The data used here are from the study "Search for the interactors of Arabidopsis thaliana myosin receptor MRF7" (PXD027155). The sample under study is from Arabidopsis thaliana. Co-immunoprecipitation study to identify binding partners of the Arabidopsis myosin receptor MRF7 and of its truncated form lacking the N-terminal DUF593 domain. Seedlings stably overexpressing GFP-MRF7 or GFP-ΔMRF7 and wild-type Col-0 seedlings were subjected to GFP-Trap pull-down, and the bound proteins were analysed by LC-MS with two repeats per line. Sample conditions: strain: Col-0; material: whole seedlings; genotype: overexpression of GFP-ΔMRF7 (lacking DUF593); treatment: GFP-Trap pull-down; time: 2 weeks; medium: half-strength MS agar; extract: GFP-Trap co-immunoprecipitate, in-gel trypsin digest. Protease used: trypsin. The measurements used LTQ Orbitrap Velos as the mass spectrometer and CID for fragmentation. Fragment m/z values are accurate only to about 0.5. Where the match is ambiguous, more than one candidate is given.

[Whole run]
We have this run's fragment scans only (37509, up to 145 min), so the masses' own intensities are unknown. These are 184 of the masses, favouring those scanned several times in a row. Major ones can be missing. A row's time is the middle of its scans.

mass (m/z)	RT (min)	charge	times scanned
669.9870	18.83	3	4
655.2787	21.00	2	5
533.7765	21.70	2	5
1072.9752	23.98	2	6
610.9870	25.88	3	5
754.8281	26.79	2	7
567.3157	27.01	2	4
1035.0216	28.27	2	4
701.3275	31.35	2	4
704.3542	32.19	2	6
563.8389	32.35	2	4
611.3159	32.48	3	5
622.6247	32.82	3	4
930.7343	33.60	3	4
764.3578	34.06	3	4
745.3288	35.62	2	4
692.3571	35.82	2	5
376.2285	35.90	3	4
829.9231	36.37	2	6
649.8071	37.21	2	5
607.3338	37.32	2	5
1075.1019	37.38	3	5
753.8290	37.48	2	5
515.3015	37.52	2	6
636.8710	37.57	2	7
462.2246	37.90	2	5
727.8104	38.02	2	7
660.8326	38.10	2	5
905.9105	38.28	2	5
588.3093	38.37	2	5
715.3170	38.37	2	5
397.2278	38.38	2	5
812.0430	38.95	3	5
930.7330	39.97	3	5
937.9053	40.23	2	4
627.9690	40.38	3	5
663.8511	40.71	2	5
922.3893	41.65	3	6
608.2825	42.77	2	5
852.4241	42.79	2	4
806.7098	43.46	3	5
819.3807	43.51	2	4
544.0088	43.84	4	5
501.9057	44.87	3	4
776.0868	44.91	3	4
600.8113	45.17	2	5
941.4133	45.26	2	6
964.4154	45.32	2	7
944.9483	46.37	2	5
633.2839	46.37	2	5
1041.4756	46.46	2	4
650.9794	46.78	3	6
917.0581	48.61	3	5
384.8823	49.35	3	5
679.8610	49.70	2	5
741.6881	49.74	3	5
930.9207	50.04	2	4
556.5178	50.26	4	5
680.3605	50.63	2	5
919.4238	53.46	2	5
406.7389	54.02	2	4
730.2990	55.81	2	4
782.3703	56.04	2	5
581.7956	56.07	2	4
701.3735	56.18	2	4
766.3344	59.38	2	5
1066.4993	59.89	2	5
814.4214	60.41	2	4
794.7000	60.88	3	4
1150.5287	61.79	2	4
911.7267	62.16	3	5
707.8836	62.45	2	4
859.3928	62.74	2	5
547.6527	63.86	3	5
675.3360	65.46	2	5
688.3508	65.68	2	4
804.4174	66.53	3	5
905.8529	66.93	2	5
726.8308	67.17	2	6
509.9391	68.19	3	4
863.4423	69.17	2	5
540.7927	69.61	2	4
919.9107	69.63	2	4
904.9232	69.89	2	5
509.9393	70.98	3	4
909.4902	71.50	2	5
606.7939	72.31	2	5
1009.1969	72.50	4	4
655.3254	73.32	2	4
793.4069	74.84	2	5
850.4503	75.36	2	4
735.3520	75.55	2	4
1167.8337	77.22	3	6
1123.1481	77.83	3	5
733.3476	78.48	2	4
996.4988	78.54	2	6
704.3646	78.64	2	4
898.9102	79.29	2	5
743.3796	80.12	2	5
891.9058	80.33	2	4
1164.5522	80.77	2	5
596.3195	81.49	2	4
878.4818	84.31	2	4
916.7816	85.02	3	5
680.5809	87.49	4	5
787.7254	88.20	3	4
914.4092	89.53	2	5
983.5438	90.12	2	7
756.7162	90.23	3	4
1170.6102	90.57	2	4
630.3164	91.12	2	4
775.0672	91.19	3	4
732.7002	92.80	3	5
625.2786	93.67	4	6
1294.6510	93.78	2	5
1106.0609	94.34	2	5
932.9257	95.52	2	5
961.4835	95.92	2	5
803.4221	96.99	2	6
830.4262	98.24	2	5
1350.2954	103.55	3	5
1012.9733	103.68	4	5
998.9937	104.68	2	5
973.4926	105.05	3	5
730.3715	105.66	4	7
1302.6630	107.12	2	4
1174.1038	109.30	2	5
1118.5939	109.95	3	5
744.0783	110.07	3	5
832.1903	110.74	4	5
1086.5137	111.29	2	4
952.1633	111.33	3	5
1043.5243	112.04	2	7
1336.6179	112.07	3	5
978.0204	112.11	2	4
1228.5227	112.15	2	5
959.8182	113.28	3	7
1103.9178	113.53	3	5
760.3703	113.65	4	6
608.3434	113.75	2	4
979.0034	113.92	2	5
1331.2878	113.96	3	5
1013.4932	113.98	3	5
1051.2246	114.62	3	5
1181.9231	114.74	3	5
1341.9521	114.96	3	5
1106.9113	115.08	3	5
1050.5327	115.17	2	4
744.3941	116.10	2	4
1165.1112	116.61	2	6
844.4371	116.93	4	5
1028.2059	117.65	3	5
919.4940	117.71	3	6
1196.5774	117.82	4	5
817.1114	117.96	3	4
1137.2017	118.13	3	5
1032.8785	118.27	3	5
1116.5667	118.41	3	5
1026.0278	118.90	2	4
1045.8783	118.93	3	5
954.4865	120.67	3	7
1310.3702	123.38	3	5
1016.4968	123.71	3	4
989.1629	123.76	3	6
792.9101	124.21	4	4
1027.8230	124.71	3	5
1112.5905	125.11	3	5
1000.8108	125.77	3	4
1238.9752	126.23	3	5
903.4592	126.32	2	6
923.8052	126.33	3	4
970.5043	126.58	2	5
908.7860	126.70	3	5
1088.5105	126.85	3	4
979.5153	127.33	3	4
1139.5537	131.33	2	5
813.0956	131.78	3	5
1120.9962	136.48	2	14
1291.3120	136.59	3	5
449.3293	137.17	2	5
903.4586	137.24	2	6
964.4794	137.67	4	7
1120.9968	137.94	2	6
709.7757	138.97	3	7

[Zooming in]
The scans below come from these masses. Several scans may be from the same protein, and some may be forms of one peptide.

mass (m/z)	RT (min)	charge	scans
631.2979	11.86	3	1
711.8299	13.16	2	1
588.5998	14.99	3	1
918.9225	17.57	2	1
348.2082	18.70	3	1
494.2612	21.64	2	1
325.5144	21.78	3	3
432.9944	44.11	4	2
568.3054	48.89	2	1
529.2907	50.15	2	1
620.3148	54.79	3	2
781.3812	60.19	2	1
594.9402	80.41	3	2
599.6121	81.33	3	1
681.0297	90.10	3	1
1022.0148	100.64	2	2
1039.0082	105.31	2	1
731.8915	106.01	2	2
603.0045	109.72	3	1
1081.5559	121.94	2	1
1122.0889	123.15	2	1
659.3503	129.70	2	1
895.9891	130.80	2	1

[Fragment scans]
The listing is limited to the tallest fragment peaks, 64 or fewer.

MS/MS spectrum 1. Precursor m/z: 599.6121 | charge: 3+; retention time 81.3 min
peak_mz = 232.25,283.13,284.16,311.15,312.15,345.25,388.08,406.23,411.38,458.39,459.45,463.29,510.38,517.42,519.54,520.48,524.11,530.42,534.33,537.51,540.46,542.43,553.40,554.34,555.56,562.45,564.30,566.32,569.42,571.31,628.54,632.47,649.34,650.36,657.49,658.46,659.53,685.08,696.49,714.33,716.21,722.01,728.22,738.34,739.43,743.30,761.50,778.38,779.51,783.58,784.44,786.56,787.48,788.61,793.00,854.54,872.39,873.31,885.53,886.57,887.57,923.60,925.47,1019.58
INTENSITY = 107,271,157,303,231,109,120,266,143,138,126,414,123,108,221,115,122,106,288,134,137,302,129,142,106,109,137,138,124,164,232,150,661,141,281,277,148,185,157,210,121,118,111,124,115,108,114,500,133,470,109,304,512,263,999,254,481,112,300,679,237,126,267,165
Sequence: VISELGDSAFEDQC(pam)GR
ID confidence: 0.90
From: Beta carbonic anhydrase 1, chloroplastic (BCA1, P27140)
Peak identities: 232.25 -> y2, 406.23 -> y3, 463.29 -> y7²⁺, 510.38 -> b10²⁺, 534.33 -> y4, 542.43 -> y9²⁺ or b5, 628.54 -> y11²⁺, 632.47 -> b12²⁺, 649.34 -> y5, 650.36 -> y5 M+1, 685.08 -> y12²⁺, 696.49 -> b13²⁺ or b7-H2O, 714.33 -> b7, 778.38 -> y6, 779.51 -> y6 M+1, 783.58 -> b14²⁺, 793.00 -> y14²⁺, 872.39 -> b9, 873.31 -> b9 M+1, 925.47 -> y7, 1019.58 -> b10

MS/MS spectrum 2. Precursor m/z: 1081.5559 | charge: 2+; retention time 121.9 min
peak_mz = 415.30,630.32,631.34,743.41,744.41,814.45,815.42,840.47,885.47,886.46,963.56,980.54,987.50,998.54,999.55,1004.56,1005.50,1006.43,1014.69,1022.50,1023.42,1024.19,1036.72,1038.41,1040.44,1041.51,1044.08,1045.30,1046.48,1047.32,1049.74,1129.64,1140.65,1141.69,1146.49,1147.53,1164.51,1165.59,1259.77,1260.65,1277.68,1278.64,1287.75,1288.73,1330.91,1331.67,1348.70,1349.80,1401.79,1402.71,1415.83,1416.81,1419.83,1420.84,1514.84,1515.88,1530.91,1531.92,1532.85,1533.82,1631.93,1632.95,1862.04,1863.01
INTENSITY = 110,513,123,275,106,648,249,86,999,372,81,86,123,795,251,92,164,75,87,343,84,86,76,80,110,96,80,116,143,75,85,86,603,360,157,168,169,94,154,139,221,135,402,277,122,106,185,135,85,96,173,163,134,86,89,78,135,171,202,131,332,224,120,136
Sequence: MATNLTDQFAALAALSQNPGK
ID confidence: 0.99
From: Puromycin-sensitive aminopeptidase (MPA1, Q8H0S9)
Peak identities: 415.30 -> y4, 630.32 -> y6, 631.34 -> y6 M+1, 743.41 -> y7, 744.41 -> y7 M+1, 814.45 -> y8, 815.42 -> y8 M+1, 885.47 -> y9, 886.46 -> y9 M+1, 980.54 -> y10-H2O or y19²⁺, 998.54 -> y10, 999.55 -> y10 M+1, 1004.56 -> b9-H2O, 1005.50 -> b9-NH3, 1006.43 -> b9-NH3 M+1, 1022.50 -> b9, 1023.42 -> b9 M+1, 1140.65 -> y12, 1141.69 -> y12 M+1, 1146.49 -> b11-H2O, 1147.53 -> b11-NH3, 1164.51 -> b11, 1165.59 -> b11 M+1, 1277.68 -> b12, 1278.64 -> b12 M+1, 1287.75 -> y13, 1288.73 -> y13 M+1, 1348.70 -> b13, 1349.80 -> b13 M+1, 1401.79 -> b14-H2O, 1402.71 -> b14-NH3, 1415.83 -> y14, 1416.81 -> y14 M+1, 1419.83 -> b14, 1420.84 -> b14 M+1, 1514.84 -> b15-H2O, 1530.91 -> y15, 1532.85 -> b15, 1533.82 -> b15 M+1, 1631.93 -> y16, 1632.95 -> y16 M+1, 1862.04 -> b18, 1863.01 -> b18 M+1

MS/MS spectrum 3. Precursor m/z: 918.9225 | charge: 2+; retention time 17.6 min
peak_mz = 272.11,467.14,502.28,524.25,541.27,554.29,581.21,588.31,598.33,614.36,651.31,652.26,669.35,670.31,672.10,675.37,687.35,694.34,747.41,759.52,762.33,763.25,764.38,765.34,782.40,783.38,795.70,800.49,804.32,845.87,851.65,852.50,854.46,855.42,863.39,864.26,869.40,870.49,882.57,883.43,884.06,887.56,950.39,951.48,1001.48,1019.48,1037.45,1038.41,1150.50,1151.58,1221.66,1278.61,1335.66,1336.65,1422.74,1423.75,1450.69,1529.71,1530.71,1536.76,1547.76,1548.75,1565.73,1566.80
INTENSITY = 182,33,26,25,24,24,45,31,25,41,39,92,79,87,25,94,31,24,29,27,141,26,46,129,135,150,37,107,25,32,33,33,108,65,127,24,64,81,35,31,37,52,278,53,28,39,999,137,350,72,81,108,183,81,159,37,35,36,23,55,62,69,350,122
Sequence: GATANSGGAISSTSSNSDPR
ID confidence: 0.99
From: Protein LPA3 (LPA3, Q8H0W0)
Peak identities: 272.11 -> y2, 502.28 -> b6, 541.27 -> b7-H2O, 598.33 -> b8-H2O, 669.35 -> b9-H2O, 670.31 -> b9-NH3, 675.37 -> y6, 687.35 -> b9, 762.33 -> y7, 763.25 -> y7 M+1, 782.40 -> b10-H2O, 783.38 -> b10-NH3, 800.49 -> b10, 804.32 -> y17²⁺, 863.39 -> y8, 864.26 -> y8 M+1, 869.40 -> b11-H2O, 870.49 -> b11-NH3, 887.56 -> b11, 950.39 -> y9, 951.48 -> y9 M+1, 1019.48 -> y10-H2O, 1037.45 -> y10, 1038.41 -> y10 M+1, 1150.50 -> y11, 1151.58 -> y11 M+1, 1221.66 -> y12, 1278.61 -> y13, 1335.66 -> y14, 1336.65 -> y14 M+1, 1422.74 -> y15, 1423.75 -> y15 M+1, 1450.69 -> b17, 1536.76 -> y16, 1547.76 -> b18-H2O, 1548.75 -> b18-NH3, 1565.73 -> b18, 1566.80 -> b18 M+1

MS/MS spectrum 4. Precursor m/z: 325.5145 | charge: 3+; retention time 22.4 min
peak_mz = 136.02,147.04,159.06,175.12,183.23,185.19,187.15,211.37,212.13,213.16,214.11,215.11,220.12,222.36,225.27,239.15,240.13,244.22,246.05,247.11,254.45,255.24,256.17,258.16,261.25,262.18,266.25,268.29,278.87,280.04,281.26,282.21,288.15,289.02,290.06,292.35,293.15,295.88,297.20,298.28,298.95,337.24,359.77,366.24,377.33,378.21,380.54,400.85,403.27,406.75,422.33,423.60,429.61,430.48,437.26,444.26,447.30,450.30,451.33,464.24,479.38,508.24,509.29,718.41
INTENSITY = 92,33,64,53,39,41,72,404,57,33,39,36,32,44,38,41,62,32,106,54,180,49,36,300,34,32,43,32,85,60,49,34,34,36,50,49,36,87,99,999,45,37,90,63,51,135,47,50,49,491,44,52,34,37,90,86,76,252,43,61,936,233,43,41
Sequence: QKPIWM(ox)R
ID confidence: 0.90
From: Heat shock protein 90-2 (HSP90-2, P55737) (or a close relative)
Peak identities: 159.06 -> Imm-W, 175.12 -> y1, 359.77 -> y5²⁺, 450.30 -> b4-NH3, 451.33 -> b4-NH3 M+1, 508.24 -> y3, 509.29 -> y3 M+1, 718.41 -> y5

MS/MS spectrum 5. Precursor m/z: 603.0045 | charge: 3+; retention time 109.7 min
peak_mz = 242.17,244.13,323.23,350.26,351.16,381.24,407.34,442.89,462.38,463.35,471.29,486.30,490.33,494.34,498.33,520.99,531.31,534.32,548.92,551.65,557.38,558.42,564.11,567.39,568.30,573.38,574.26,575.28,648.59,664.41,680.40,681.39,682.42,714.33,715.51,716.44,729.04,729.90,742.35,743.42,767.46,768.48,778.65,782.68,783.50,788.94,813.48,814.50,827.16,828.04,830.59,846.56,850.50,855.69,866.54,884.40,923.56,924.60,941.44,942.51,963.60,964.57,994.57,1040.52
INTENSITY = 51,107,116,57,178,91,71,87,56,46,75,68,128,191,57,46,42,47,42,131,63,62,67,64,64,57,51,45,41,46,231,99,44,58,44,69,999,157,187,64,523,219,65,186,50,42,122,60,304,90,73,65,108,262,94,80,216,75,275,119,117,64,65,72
Sequence: PGPVPFFAAGVSSVLHPK
ID confidence: 0.99
From: Coproporphyrinogen-III oxidase 1, chloroplastic (CPX1, Q9LR75)
Peak identities: 244.13 -> y2, 323.23 -> a4, 351.16 -> b4, 381.24 -> y3, 442.89 -> b9²⁺, 471.29 -> b10²⁺, 494.34 -> y4, 520.99 -> b11²⁺, 551.65 -> y16³⁺, 567.39 -> a6, 680.40 -> y6, 681.39 -> y6 M+1, 729.04 -> y14²⁺, 742.35 -> b7, 743.42 -> b7 M+1, 767.46 -> y7, 768.48 -> y7 M+1, 778.65 -> y15²⁺, 782.68 -> b16²⁺, 813.48 -> b8, 814.50 -> b8 M+1, 827.16 -> y16²⁺, 855.69 -> y17²⁺, 866.54 -> y8, 884.40 -> b9, 923.56 -> y9, 924.60 -> y9 M+1, 941.44 -> b10, 942.51 -> b10 M+1, 994.57 -> y10, 1040.52 -> b11

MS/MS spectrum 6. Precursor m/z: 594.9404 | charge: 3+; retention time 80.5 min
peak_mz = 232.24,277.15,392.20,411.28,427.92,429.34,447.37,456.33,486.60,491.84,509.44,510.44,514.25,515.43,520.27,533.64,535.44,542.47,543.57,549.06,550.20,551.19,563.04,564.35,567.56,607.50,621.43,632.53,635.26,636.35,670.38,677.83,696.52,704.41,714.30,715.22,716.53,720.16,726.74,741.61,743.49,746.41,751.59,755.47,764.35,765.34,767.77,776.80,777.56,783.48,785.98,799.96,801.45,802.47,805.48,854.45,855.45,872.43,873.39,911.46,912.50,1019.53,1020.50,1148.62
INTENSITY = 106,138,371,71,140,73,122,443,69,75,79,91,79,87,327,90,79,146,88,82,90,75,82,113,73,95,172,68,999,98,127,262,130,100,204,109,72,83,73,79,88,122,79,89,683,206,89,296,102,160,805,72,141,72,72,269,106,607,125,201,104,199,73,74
Compared with scan 1, this peptide measures about 14.02 Da lighter. Recurring here: scan 1's b7, b9, b10, b10²⁺, b12²⁺ and y2. Moved by the same mass: scan 1's y3 to 392.20, y4 to 520.27, y5 to 635.26, y6 to 764.35, y7 to 911.46.
Sequence: VISELGDSAFEDQC(cam)GR
ID confidence: 0.99
From: Beta carbonic anhydrase 1, chloroplastic (BCA1, P27140)
Peak identities: 232.24 -> y2, 392.20 -> y3, 411.28 -> b4-H2O, 427.92 -> b9-H2O²⁺, 429.34 -> b4, 456.33 -> y7²⁺, 491.84 -> y8²⁺, 510.44 -> b10²⁺, 520.27 -> y4, 535.44 -> y9²⁺, 542.47 -> b5, 621.43 -> y11²⁺, 632.53 -> b12²⁺, 635.26 -> y5, 636.35 -> y5 M+1, 677.83 -> y12²⁺, 696.52 -> b13²⁺, 714.30 -> b7, 715.22 -> b7 M+1, 746.41 -> y6-H2O, 764.35 -> y6, 765.34 -> y6 M+1, 785.98 -> y14²⁺, 801.45 -> b8, 802.47 -> b8 M+1, 854.45 -> b9-H2O, 855.45 -> b9-H2O M+1, 872.43 -> b9, 873.39 -> b9 M+1, 911.46 -> y7, 912.50 -> y7 M+1, 1019.53 -> b10, 1020.50 -> b10 M+1, 1148.62 -> b11

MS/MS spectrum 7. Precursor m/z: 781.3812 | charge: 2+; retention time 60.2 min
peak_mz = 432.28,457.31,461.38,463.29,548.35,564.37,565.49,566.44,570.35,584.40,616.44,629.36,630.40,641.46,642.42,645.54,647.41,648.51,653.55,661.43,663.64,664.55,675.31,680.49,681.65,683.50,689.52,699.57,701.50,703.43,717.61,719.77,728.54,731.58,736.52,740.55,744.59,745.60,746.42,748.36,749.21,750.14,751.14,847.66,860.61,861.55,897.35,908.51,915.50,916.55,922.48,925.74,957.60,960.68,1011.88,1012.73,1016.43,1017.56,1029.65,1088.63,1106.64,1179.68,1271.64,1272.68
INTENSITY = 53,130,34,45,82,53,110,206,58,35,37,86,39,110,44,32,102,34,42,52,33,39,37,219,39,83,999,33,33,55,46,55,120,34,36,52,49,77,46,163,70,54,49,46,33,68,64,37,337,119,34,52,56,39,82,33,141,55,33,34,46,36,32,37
Sequence: ALPTYTPDSPGDATR
ID confidence: 0.95
From: Transketolase-2, chloroplastic (TKL-2, F4IW47)
Peak identities: 616.44 -> y6, 629.36 -> b6-H2O, 630.40 -> b6-H2O M+1, 647.41 -> b6, 648.51 -> b6 M+1, 680.49 -> y13-H2O²⁺, 689.52 -> y13²⁺, 703.43 -> y7, 744.59 -> b7, 915.50 -> y9, 916.55 -> y9 M+1, 1016.43 -> y10, 1017.56 -> y10 M+1, 1179.68 -> y11

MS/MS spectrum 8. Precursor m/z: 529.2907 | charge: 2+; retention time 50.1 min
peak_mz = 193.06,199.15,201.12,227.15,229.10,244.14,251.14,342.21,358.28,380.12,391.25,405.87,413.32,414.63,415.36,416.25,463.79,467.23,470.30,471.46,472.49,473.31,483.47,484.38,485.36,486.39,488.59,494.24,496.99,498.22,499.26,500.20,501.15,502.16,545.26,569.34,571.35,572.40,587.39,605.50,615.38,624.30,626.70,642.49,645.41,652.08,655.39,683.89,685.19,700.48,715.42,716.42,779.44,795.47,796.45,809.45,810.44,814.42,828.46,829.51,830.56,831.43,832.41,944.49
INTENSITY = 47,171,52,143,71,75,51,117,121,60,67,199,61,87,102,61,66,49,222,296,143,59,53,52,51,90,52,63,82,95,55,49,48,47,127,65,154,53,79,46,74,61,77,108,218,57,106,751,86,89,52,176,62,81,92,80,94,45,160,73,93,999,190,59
Sequence: LLDAC(pam)INPK
ID confidence: 0.90
From: Coproporphyrinogen-III oxidase 1, chloroplastic (CPX1, Q9LR75)
Peak identities: 199.15 -> a2, 227.15 -> b2 or y2-NH3, 244.14 -> y2, 342.21 -> b3, 358.28 -> y3, 413.32 -> b4, 471.46 -> y4, 569.34 -> b5-H2O, 587.39 -> b5, 645.41 -> y5, 700.48 -> b6, 716.42 -> y6, 796.45 -> b7-H2O, 831.43 -> y7, 832.41 -> y7 M+1, 944.49 -> y8

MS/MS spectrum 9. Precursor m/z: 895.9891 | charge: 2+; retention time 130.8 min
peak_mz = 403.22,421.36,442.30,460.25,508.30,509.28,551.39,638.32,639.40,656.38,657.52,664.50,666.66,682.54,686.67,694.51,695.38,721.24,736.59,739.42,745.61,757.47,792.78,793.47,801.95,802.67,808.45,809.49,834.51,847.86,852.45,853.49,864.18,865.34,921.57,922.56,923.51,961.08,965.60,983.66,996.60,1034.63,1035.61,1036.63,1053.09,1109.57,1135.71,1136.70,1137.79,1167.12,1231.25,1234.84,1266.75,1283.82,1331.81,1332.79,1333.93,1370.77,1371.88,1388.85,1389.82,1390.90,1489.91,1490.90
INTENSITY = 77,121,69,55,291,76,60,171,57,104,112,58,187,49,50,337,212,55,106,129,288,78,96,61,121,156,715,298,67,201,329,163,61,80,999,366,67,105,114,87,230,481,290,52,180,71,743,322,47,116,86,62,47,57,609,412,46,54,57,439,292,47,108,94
Sequence: GMLTGPVTILNWSFVR
ID confidence: 0.99
From: 5-methyltetrahydropteroyltriglutamate--homocysteine methyltransferase 1 (MS1, O50008) (or a close relative)
Peak identities: 403.22 -> b4, 421.36 -> y3, 442.30 -> b5-H2O, 460.25 -> b5, 508.30 -> y4, 509.28 -> y4 M+1, 638.32 -> b7-H2O, 656.38 -> b7, 657.52 -> y11-H2O²⁺, 666.66 -> y11²⁺, 694.51 -> y5, 736.59 -> y13-H2O²⁺, 739.42 -> b8-H2O, 745.61 -> y13²⁺, 757.47 -> b8, 801.95 -> y14²⁺, 808.45 -> y6, 809.49 -> y6 M+1, 852.45 -> b9-H2O, 853.49 -> b9-H2O M+1, 921.57 -> y7, 922.56 -> y7 M+1, 965.60 -> b10-H2O, 983.66 -> b10, 1034.63 -> y8, 1035.61 -> y8 M+1, 1135.71 -> y9, 1136.70 -> y9 M+1, 1234.84 -> y10, 1266.75 -> b12-NH3, 1283.82 -> b12, 1331.81 -> y11, 1332.79 -> y11 M+1, 1371.88 -> y12-NH3, 1388.85 -> y12, 1389.82 -> y12 M+1, 1489.91 -> y13, 1490.90 -> y13 M+1

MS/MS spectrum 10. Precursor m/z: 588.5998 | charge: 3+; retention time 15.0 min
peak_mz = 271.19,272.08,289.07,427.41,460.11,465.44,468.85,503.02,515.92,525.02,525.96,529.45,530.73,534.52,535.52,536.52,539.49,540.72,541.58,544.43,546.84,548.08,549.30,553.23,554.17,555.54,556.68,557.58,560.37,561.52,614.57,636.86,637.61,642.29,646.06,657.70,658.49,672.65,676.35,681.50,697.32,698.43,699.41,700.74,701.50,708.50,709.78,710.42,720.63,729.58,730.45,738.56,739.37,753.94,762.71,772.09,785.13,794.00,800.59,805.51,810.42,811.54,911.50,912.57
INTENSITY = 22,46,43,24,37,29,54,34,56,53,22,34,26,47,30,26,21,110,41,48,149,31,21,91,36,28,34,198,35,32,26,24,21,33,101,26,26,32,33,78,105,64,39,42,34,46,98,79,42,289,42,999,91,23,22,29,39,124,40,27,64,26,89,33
Sequence: C(cam)QGGANAGHTIYNSEGK
ID confidence: 0.99
From: Adenylosuccinate synthetase, chloroplastic (PURA, Q96529)
Peak identities: 272.08 -> b2-NH3, 289.07 -> b2, 553.23 -> y10²⁺, 642.29 -> b7-NH3, 646.06 -> y12²⁺, 697.32 -> y6, 709.78 -> y14²⁺, 729.58 -> y15-H2O²⁺, 738.56 -> y15²⁺, 810.42 -> y7, 811.54 -> y7 M+1, 911.50 -> y8, 912.57 -> y8 M+1

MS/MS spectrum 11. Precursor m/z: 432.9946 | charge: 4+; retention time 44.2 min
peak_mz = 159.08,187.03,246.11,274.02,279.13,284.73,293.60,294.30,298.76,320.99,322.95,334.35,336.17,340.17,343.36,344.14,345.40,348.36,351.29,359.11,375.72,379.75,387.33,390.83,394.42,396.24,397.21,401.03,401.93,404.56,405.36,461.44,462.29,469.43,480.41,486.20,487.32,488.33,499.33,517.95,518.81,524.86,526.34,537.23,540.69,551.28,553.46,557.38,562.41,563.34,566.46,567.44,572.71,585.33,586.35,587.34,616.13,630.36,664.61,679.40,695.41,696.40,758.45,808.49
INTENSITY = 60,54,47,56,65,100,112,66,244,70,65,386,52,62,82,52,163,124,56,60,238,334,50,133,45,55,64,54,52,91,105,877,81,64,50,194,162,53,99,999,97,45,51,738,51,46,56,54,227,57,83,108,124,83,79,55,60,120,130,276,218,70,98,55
Sequence: C(pam)VKPPVIYGDVSRPK
ID confidence: 0.85
From: 5-methyltetrahydropteroyltriglutamate--homocysteine methyltransferase 1 (MS1, O50008) (or a close relative)
Peak identities: 246.11 -> a2, 274.02 -> b2, 298.76 -> b5²⁺, 348.36 -> b6²⁺, 379.75 -> y7²⁺, 461.44 -> y8²⁺, 486.20 -> b8²⁺ or y13³⁺, 499.33 -> b4, 517.95 -> y9²⁺, 567.44 -> y10²⁺, 572.71 -> b10²⁺, 664.61 -> y12²⁺, 695.41 -> b6, 696.40 -> b6 M+1, 758.45 -> y7, 808.49 -> b7

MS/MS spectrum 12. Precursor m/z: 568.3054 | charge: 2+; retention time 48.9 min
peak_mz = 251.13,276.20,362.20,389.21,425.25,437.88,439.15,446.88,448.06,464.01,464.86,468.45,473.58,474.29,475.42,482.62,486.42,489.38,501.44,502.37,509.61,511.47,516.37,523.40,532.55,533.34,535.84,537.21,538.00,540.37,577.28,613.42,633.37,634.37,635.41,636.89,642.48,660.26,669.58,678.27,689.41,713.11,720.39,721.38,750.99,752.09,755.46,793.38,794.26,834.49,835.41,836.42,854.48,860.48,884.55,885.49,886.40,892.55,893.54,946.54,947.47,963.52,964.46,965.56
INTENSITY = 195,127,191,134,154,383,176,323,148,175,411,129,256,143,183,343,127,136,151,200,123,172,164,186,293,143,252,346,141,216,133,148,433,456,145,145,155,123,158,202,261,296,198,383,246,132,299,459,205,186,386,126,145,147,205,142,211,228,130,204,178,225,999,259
Sequence: unidentified

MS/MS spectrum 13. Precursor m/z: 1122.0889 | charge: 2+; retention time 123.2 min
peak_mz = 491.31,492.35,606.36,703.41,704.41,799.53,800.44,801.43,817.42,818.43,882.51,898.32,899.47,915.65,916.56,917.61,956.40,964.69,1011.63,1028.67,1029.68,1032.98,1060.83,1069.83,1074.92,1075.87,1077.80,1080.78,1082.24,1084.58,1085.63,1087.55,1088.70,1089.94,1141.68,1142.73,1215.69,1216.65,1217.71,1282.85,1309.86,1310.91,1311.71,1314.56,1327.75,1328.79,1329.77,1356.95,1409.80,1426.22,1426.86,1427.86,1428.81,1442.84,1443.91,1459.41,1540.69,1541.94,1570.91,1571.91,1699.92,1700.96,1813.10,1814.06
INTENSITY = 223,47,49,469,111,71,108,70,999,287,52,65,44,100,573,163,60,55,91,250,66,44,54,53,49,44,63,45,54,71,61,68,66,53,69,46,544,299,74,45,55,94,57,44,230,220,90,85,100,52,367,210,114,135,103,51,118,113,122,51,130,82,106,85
Sequence: M(ox)LAVLEQNILWVNPDC(pam)GLK
ID confidence: 0.70
From: 5-methyltetrahydropteroyltriglutamate--homocysteine methyltransferase 1 (MS1, O50008) (or a close relative), if the peptide is right
Peak identities: 491.31 -> y4, 492.35 -> y4 M+1, 606.36 -> y5, 703.41 -> y6, 704.41 -> y6 M+1, 799.53 -> y7-H2O, 800.44 -> y7-NH3, 817.42 -> y7, 818.43 -> y7 M+1, 915.65 -> b8, 916.56 -> y8, 917.61 -> y8 M+1, 1011.63 -> b9-NH3, 1028.67 -> b9, 1029.68 -> b9 M+1, 1084.58 -> y9-H2O, 1141.68 -> b10, 1142.73 -> b10 M+1, 1215.69 -> y10, 1216.65 -> y10 M+1, 1309.86 -> b11-H2O, 1327.75 -> b11, 1328.79 -> y11, 1329.77 -> y11 M+1, 1409.80 -> b12-NH3, 1426.86 -> b12, 1427.86 -> b12 M+1, 1442.84 -> y12, 1443.91 -> y12 M+1, 1570.91 -> y13, 1571.91 -> y13 M+1, 1699.92 -> y14, 1700.96 -> y14 M+1, 1813.10 -> y15, 1814.06 -> y15 M+1

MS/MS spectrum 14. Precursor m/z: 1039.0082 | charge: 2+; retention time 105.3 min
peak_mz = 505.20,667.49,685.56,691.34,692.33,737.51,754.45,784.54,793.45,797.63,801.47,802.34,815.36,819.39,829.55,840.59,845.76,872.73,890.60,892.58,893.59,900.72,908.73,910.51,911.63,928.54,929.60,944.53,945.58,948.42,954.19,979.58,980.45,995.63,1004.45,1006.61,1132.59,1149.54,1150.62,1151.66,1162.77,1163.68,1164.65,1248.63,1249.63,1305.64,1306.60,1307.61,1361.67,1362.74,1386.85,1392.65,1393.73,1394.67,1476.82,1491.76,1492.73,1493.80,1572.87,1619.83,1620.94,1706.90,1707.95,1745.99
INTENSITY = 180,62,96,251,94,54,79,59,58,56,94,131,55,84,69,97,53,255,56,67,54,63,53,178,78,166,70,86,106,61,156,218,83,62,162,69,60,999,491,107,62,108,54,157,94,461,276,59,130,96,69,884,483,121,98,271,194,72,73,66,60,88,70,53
Sequence: IGSLSQVSGVLGC(cam)QWGDEGK
ID confidence: 0.99
From: Adenylosuccinate synthetase, chloroplastic (PURA, Q96529)
Peak identities: 505.20 -> y5, 667.49 -> b7-H2O, 685.56 -> b7, 691.34 -> y6, 692.33 -> y6 M+1, 737.51 -> y14-H2O²⁺, 754.45 -> b8-H2O, 802.34 -> y7-NH3, 819.39 -> y7, 829.55 -> b9, 910.51 -> b10-H2O or y17²⁺, 928.54 -> b10, 929.60 -> b10 M+1, 954.19 -> y18²⁺, 979.58 -> y8, 980.45 -> y8 M+1, 1132.59 -> y10-NH3, 1149.54 -> y10, 1150.62 -> y10 M+1, 1248.63 -> y11, 1249.63 -> y11 M+1, 1305.64 -> y12, 1306.60 -> y12 M+1, 1386.85 -> b14, 1392.65 -> y13, 1393.73 -> y13 M+1, 1491.76 -> y14, 1492.73 -> y14 M+1, 1572.87 -> b15, 1619.83 -> y15, 1620.94 -> y15 M+1, 1706.90 -> y16, 1707.95 -> y16 M+1

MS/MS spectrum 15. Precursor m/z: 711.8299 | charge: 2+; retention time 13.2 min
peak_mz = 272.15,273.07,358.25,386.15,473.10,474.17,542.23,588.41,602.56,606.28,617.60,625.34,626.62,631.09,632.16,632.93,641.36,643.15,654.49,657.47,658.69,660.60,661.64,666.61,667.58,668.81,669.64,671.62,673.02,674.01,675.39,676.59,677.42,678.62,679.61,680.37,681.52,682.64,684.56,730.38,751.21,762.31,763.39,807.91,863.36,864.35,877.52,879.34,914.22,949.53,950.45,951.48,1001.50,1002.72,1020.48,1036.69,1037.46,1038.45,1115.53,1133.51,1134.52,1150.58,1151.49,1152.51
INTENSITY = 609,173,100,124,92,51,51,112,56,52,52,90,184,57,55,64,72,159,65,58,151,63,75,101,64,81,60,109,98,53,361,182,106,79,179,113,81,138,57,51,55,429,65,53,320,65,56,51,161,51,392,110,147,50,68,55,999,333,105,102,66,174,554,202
Relative to scan 3, the neutral mass is about 414.19 Da lighter. Shared peaks include that scan's y2, y6, y7, y8, y9, y10 and y11. Moved by the same mass: that scan's b10 to 386.15 (b5 here), b11 to 473.10 (b6 here), b18 to 1151.49 (b13 here).
Sequence: SGGAISSTSSNSDPR
ID confidence: 0.99
From: Protein LPA3 (LPA3, Q8H0W0)
Peak identities: 272.15 -> y2, 358.25 -> a5, 386.15 -> b5, 473.10 -> b6, 542.23 -> b7-H2O, 588.41 -> y5, 675.39 -> y6, 730.38 -> b9-H2O, 762.31 -> y7, 763.39 -> y7 M+1, 863.36 -> y8, 864.35 -> y8 M+1, 949.53 -> b11, 950.45 -> y9, 951.48 -> y9 M+1, 1020.48 -> y10-NH3, 1037.46 -> y10, 1038.45 -> y10 M+1, 1133.51 -> b13-H2O or y11-NH3, 1150.58 -> y11, 1151.49 -> b13, 1152.51 -> b13 M+1

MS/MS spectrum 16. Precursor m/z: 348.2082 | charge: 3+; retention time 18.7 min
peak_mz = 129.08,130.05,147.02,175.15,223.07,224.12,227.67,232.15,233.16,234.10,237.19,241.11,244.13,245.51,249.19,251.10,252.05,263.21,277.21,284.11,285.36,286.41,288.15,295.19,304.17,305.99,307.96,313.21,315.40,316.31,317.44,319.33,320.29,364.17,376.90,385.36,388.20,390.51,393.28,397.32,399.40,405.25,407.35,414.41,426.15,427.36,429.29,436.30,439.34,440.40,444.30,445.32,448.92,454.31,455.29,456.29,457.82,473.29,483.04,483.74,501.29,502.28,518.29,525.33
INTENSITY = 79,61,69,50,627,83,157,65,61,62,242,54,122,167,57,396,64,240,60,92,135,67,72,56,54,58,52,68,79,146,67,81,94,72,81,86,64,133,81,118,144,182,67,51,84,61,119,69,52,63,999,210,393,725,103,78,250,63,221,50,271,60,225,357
Sequence: KEFIAGLHK
ID confidence: 0.99
From: CBBY-like protein (CBBY, Q94K71)
Peak identities: 227.67 -> y4²⁺, 241.11 -> b2-NH3, 263.21 -> y5²⁺, 284.11 -> y2, 295.19 -> b5²⁺, 388.20 -> b3-NH3, 393.28 -> y7²⁺, 397.32 -> y3, 405.25 -> b3, 448.92 -> b8²⁺, 454.31 -> y4, 455.29 -> y4 M+1, 457.82 -> y8²⁺, 518.29 -> b4, 525.33 -> y5

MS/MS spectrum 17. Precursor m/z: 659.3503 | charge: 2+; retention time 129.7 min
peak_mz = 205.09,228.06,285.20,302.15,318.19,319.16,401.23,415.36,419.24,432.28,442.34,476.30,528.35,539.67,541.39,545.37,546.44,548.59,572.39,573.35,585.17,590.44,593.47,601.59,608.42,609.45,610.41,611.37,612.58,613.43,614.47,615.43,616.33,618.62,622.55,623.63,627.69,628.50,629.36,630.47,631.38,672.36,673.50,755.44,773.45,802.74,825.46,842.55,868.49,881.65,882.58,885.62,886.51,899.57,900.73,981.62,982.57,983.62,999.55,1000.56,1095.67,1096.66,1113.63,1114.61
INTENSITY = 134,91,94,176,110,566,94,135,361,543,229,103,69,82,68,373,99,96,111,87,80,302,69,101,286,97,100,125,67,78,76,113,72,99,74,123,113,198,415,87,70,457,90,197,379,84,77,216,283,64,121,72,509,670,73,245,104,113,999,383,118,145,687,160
Sequence: GM(ox)LTGPVTILNW
ID confidence: 0.99
From: 5-methyltetrahydropteroyltriglutamate--homocysteine methyltransferase 1 (MS1, O50008) (or a close relative)
Peak identities: 205.09 -> y1 or b2, 302.15 -> y2-NH3, 318.19 -> b3, 319.16 -> y2, 401.23 -> b4-H2O, 419.24 -> b4, 432.28 -> y3, 476.30 -> b5, 528.35 -> y4-NH3, 545.37 -> y4, 546.44 -> y4 M+1, 629.36 -> y5-NH3, 630.47 -> y5-NH3 M+1, 672.36 -> b7, 673.50 -> b7 M+1, 755.44 -> b8-H2O, 773.45 -> b8, 825.46 -> y7-NH3, 842.55 -> y7, 868.49 -> b9-H2O, 881.65 -> y8-H2O, 886.51 -> b9, 899.57 -> y8, 900.73 -> y8 M+1, 981.62 -> b10-H2O, 999.55 -> b10, 1000.56 -> y9, 1095.67 -> y10-H2O or b11-H2O, 1096.66 -> y10-NH3 or b11-NH3, 1113.63 -> y10, 1114.61 -> y10 M+1

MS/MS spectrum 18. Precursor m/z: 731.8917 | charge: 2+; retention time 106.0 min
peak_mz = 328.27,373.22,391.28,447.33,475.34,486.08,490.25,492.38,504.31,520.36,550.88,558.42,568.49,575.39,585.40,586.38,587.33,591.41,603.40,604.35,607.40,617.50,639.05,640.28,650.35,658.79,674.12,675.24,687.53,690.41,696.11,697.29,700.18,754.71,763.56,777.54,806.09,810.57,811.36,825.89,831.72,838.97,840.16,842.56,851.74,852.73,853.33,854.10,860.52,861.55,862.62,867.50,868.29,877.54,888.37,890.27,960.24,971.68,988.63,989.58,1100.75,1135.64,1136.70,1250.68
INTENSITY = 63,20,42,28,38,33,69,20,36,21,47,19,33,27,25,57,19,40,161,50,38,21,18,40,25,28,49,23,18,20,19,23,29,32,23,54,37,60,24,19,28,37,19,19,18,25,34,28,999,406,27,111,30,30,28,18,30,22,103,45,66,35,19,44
Sequence: VLDFQPGDAFVVR
ID confidence: 0.99
From: Beta carbonic anhydrase 1, chloroplastic (BCA1, P27140)
Peak identities: 328.27 -> b3, 447.33 -> a4, 475.34 -> b4, 520.36 -> y4, 568.49 -> y10²⁺, 575.39 -> a5, 585.40 -> b5-H2O, 586.38 -> b5-NH3, 587.33 -> b5-NH3 M+1, 591.41 -> y5, 603.40 -> b5, 604.35 -> b5 M+1, 763.56 -> y7, 842.56 -> y8-H2O, 860.52 -> y8, 861.55 -> y8 M+1, 988.63 -> y9, 989.58 -> y9 M+1, 1135.64 -> y10, 1136.70 -> y10 M+1, 1250.68 -> y11

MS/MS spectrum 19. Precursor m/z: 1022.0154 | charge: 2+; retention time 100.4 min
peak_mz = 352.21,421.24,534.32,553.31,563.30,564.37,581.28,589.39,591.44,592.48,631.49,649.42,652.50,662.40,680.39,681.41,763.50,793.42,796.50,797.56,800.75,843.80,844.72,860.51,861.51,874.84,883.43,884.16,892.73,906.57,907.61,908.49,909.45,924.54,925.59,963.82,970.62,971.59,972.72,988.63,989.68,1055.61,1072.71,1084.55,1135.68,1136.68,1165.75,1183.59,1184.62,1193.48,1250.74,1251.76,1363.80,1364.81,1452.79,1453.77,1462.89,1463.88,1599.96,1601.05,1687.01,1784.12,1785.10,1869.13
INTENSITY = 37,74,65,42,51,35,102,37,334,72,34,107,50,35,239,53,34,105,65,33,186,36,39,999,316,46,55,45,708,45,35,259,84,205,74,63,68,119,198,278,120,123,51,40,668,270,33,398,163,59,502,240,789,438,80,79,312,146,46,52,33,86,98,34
Against scan 18, this peptide measures about 580.25 Da heavier. Shared peaks include scan 18's y5, y7, y8, y9, y10 and y11. Shifted by that mass: scan 18's b3 to 908.49 (b8 here), b4 to 1055.61 (b9 here), b5 to 1183.59 (b10 here).
Sequence: VC(cam)PSHVLDFQPGDAFVVR
ID confidence: 0.99
From: Beta carbonic anhydrase 1, chloroplastic (BCA1, P27140)
Peak identities: 553.31 -> a5, 563.30 -> b5-H2O, 581.28 -> b5, 591.44 -> y5, 592.48 -> y5 M+1, 652.50 -> a6, 662.40 -> b6-H2O, 680.39 -> b6, 681.41 -> b6 M+1, 763.50 -> y7, 793.42 -> b7, 800.75 -> y14²⁺, 860.51 -> y8, 861.51 -> y8 M+1, 892.73 -> y16²⁺, 908.49 -> b8, 909.45 -> b8 M+1, 970.62 -> y9-H2O, 971.59 -> y9-NH3, 972.72 -> y17²⁺, 988.63 -> y9, 989.68 -> y9 M+1, 1055.61 -> b9, 1135.68 -> y10, 1136.68 -> y10 M+1, 1165.75 -> b10-H2O, 1183.59 -> b10, 1184.62 -> b10 M+1, 1250.74 -> y11, 1251.76 -> y11 M+1, 1363.80 -> y12, 1364.81 -> y12 M+1, 1452.79 -> b13, 1453.77 -> b13 M+1, 1462.89 -> y13, 1463.88 -> y13 M+1, 1599.96 -> y14, 1601.05 -> y14 M+1, 1687.01 -> y15, 1784.12 -> y16, 1785.10 -> y16 M+1, 1869.13 -> b17

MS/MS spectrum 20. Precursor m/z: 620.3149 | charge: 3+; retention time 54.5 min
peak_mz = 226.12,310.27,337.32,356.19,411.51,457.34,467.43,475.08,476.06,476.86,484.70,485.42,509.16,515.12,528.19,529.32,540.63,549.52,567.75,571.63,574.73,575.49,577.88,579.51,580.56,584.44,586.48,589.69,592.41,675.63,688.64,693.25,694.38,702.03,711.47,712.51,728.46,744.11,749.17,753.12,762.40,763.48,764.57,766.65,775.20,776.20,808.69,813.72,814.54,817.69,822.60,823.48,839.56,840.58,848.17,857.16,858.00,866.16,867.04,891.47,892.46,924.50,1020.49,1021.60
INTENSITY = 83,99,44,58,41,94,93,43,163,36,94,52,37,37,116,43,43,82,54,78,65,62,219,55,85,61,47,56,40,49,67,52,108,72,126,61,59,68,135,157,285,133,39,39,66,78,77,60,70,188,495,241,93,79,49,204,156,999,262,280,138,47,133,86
Sequence: KPEEINKEEYAAFYK
ID confidence: 0.99
From: Heat shock protein 90-2 (HSP90-2, P55737) (or a close relative)
Peak identities: 226.12 -> b2, 310.27 -> y2, 337.32 -> b3-H2O, 457.34 -> y3, 476.06 -> b8-H2O²⁺, 484.70 -> b8²⁺, 549.52 -> b9²⁺, 577.88 -> y14³⁺, 688.64 -> y11²⁺, 694.38 -> b6-NH3, 702.03 -> b12²⁺, 711.47 -> b6, 712.51 -> b6 M+1, 753.12 -> y12²⁺, 762.40 -> y6, 763.48 -> y6 M+1, 817.69 -> y13²⁺, 839.56 -> b7, 857.16 -> b14²⁺ or y14-H2O²⁺, 866.16 -> y14²⁺, 891.47 -> y7, 892.46 -> y7 M+1, 1020.49 -> y8, 1021.60 -> y8 M+1

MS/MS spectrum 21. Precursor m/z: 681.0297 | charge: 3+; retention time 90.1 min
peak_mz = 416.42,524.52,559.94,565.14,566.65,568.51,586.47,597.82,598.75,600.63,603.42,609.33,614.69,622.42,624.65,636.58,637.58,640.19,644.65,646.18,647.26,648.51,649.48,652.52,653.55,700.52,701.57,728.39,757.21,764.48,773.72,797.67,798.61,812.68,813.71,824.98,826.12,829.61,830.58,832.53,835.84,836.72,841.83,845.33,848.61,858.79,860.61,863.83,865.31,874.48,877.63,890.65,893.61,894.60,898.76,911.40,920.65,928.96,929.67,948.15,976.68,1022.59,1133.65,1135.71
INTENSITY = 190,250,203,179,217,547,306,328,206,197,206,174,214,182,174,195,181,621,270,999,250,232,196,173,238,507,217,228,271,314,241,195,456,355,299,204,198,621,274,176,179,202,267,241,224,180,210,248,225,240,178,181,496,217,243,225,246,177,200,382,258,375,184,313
Sequence: AINAAHVEATSFENGIGLVK
ID confidence: 0.99
From: ATP-dependent 6-phosphofructokinase 1 (PFK1, Q9M0F9)
Peak identities: 416.42 -> y4, 568.51 -> y6-H2O, 586.47 -> y6, 700.52 -> y7, 701.57 -> y7 M+1, 728.39 -> b14²⁺, 757.21 -> b15²⁺, 829.61 -> y8, 830.58 -> y8 M+1, 836.72 -> y16²⁺, 877.63 -> b9, 898.76 -> b18²⁺, 948.15 -> b19²⁺, 976.68 -> y9

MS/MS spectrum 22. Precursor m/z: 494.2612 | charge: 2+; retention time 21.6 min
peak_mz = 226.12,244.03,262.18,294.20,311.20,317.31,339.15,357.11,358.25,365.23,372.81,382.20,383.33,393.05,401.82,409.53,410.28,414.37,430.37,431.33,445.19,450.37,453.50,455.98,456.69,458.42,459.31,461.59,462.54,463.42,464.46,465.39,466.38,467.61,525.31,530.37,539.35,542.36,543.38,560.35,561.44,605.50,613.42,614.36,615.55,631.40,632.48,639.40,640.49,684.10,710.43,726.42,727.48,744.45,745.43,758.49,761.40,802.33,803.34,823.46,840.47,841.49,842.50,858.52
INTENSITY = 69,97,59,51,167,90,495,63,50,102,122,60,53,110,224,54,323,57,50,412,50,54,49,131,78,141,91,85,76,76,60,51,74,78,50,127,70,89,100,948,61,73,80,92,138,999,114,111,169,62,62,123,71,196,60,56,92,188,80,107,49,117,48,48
Sequence: ENLAENGIK
ID confidence: 0.99
From: Uridine 5'-monophosphate synthase (PYRE-F, Q42586)
Peak identities: 226.12 -> b2-H2O, 244.03 -> b2, 317.31 -> y3, 339.15 -> b3-H2O, 372.81 -> y7²⁺, 410.28 -> b4-H2O, 414.37 -> y4-NH3, 431.33 -> y4, 539.35 -> b5-H2O, 542.36 -> y5-H2O, 560.35 -> y5, 561.44 -> y5 M+1, 613.42 -> y6-H2O, 614.36 -> y6-NH3, 631.40 -> y6, 632.48 -> y6 M+1, 710.43 -> b7-H2O, 726.42 -> y7-H2O, 744.45 -> y7, 745.43 -> y7 M+1, 823.46 -> b8-H2O, 840.47 -> y8-H2O, 841.49 -> b8, 842.50 -> b8 M+1, 858.52 -> y8

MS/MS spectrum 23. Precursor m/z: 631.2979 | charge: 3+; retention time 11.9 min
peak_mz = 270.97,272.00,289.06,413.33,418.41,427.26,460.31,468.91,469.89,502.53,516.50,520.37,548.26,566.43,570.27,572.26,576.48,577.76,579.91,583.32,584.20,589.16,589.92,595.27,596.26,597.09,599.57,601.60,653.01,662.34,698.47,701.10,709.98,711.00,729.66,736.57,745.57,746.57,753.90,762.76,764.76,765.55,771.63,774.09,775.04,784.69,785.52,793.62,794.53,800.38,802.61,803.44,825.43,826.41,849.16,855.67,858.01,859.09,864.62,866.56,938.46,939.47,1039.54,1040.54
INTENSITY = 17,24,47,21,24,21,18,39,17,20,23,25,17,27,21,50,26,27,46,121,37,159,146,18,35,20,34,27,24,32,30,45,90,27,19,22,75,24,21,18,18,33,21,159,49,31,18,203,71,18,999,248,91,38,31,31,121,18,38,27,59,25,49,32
Against scan 10, the neutral mass is about 128.09 Da heavier. The peaks in common include that scan's b2. Shifted by that mass, divided by the ion's charge: scan 10's y6 to 825.43 (y7 here), y7 to 938.46 (y8 here), y8 to 1039.54 (y9 here), y12²⁺ to 709.98 (y13²⁺ here), y14²⁺ to 774.09 (y15²⁺ here).
Sequence: C(cam)QGGANAGHTIYNSEGKK
ID confidence: 0.99
From: Adenylosuccinate synthetase, chloroplastic (PURA, Q96529)
Peak identities: 289.06 -> b2, 427.26 -> b9²⁺, 520.37 -> y9²⁺, 570.27 -> b6-H2O, 589.16 -> y10²⁺, 653.01 -> y12²⁺, 662.34 -> y6, 709.98 -> y13²⁺, 745.57 -> y14²⁺, 774.09 -> y15²⁺, 793.62 -> y16-H2O²⁺, 802.61 -> y16²⁺, 825.43 -> y7, 826.41 -> y7 M+1, 866.56 -> y17²⁺, 938.46 -> y8, 939.47 -> y8 M+1, 1039.54 -> y9, 1040.54 -> y9 M+1

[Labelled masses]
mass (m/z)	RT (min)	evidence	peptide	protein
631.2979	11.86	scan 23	C(cam)QGGANAGHTIYNSEGKK	PURA
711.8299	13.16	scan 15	SGGAISSTSSNSDPR	LPA3
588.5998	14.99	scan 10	C(cam)QGGANAGHTIYNSEGK	PURA
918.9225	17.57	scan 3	GATANSGGAISSTSSNSDPR	LPA3
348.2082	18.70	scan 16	KEFIAGLHK	CBBY
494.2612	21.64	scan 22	ENLAENGIK	PYRE-F
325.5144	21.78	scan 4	QKPIWM(ox)R	HSP90-2 (or a close relative)
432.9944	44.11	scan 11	C(pam)VKPPVIYGDVSRPK	MS1 (or a close relative)
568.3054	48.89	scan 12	no label	-
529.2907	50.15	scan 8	LLDAC(pam)INPK	CPX1
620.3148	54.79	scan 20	KPEEINKEEYAAFYK	HSP90-2 (or a close relative)
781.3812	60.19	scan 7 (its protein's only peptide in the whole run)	ALPTYTPDSPGDATR	TKL-2 (rests on one peptide)
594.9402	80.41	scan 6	VISELGDSAFEDQC(cam)GR	BCA1
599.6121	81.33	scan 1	VISELGDSAFEDQC(pam)GR	BCA1
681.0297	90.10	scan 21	AINAAHVEATSFENGIGLVK	PFK1
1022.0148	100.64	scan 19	VC(cam)PSHVLDFQPGDAFVVR	BCA1
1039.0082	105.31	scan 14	IGSLSQVSGVLGC(cam)QWGDEGK	PURA
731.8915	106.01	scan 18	VLDFQPGDAFVVR	BCA1
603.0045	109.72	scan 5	PGPVPFFAAGVSSVLHPK	CPX1
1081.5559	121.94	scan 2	MATNLTDQFAALAALSQNPGK	MPA1
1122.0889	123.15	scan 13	M(ox)LAVLEQNILWVNPDC(pam)GLK (uncertain)	MS1 (or a close relative), if the peptide is right
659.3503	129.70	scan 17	GM(ox)LTGPVTILNW	MS1 (or a close relative)
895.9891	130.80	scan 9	GMLTGPVTILNWSFVR	MS1 (or a close relative)

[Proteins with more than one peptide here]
- Scans 1, 6, 18 and 19: 3 peptides of Beta carbonic anhydrase 1, chloroplastic (BCA1, P27140). These scans cover residues 172-189 and 264-279 of its 347 residues.
- Scans 3 and 15: 2 peptides of Protein LPA3 (LPA3, Q8H0W0). These scans cover residues 25-44 of its 358 residues.
- Scans 4 and 20: 2 peptides of Heat shock protein 90-2 (HSP90-2, P55737). These scans cover residues 264-285 of its 699 residues. Each could also come from a close relative.
- Scans 5 and 8: 2 peptides of Coproporphyrinogen-III oxidase 1, chloroplastic (CPX1, Q9LR75). These scans cover residues 163-180 and 375-383 of its 386 residues.
- Scans 9, 11 and 17: 3 peptides of 5-methyltetrahydropteroyltriglutamate--homocysteine methyltransferase 1 (MS1, O50008). These scans cover residues 522-536 and 556-571 of its 765 residues. Each could also come from a close relative. Scan 13 may belong here too.
- Scans 10, 14 and 23: 3 peptides of Adenylosuccinate synthetase, chloroplastic (PURA, Q96529). These scans cover residues 62-81 and 98-115 of its 490 residues.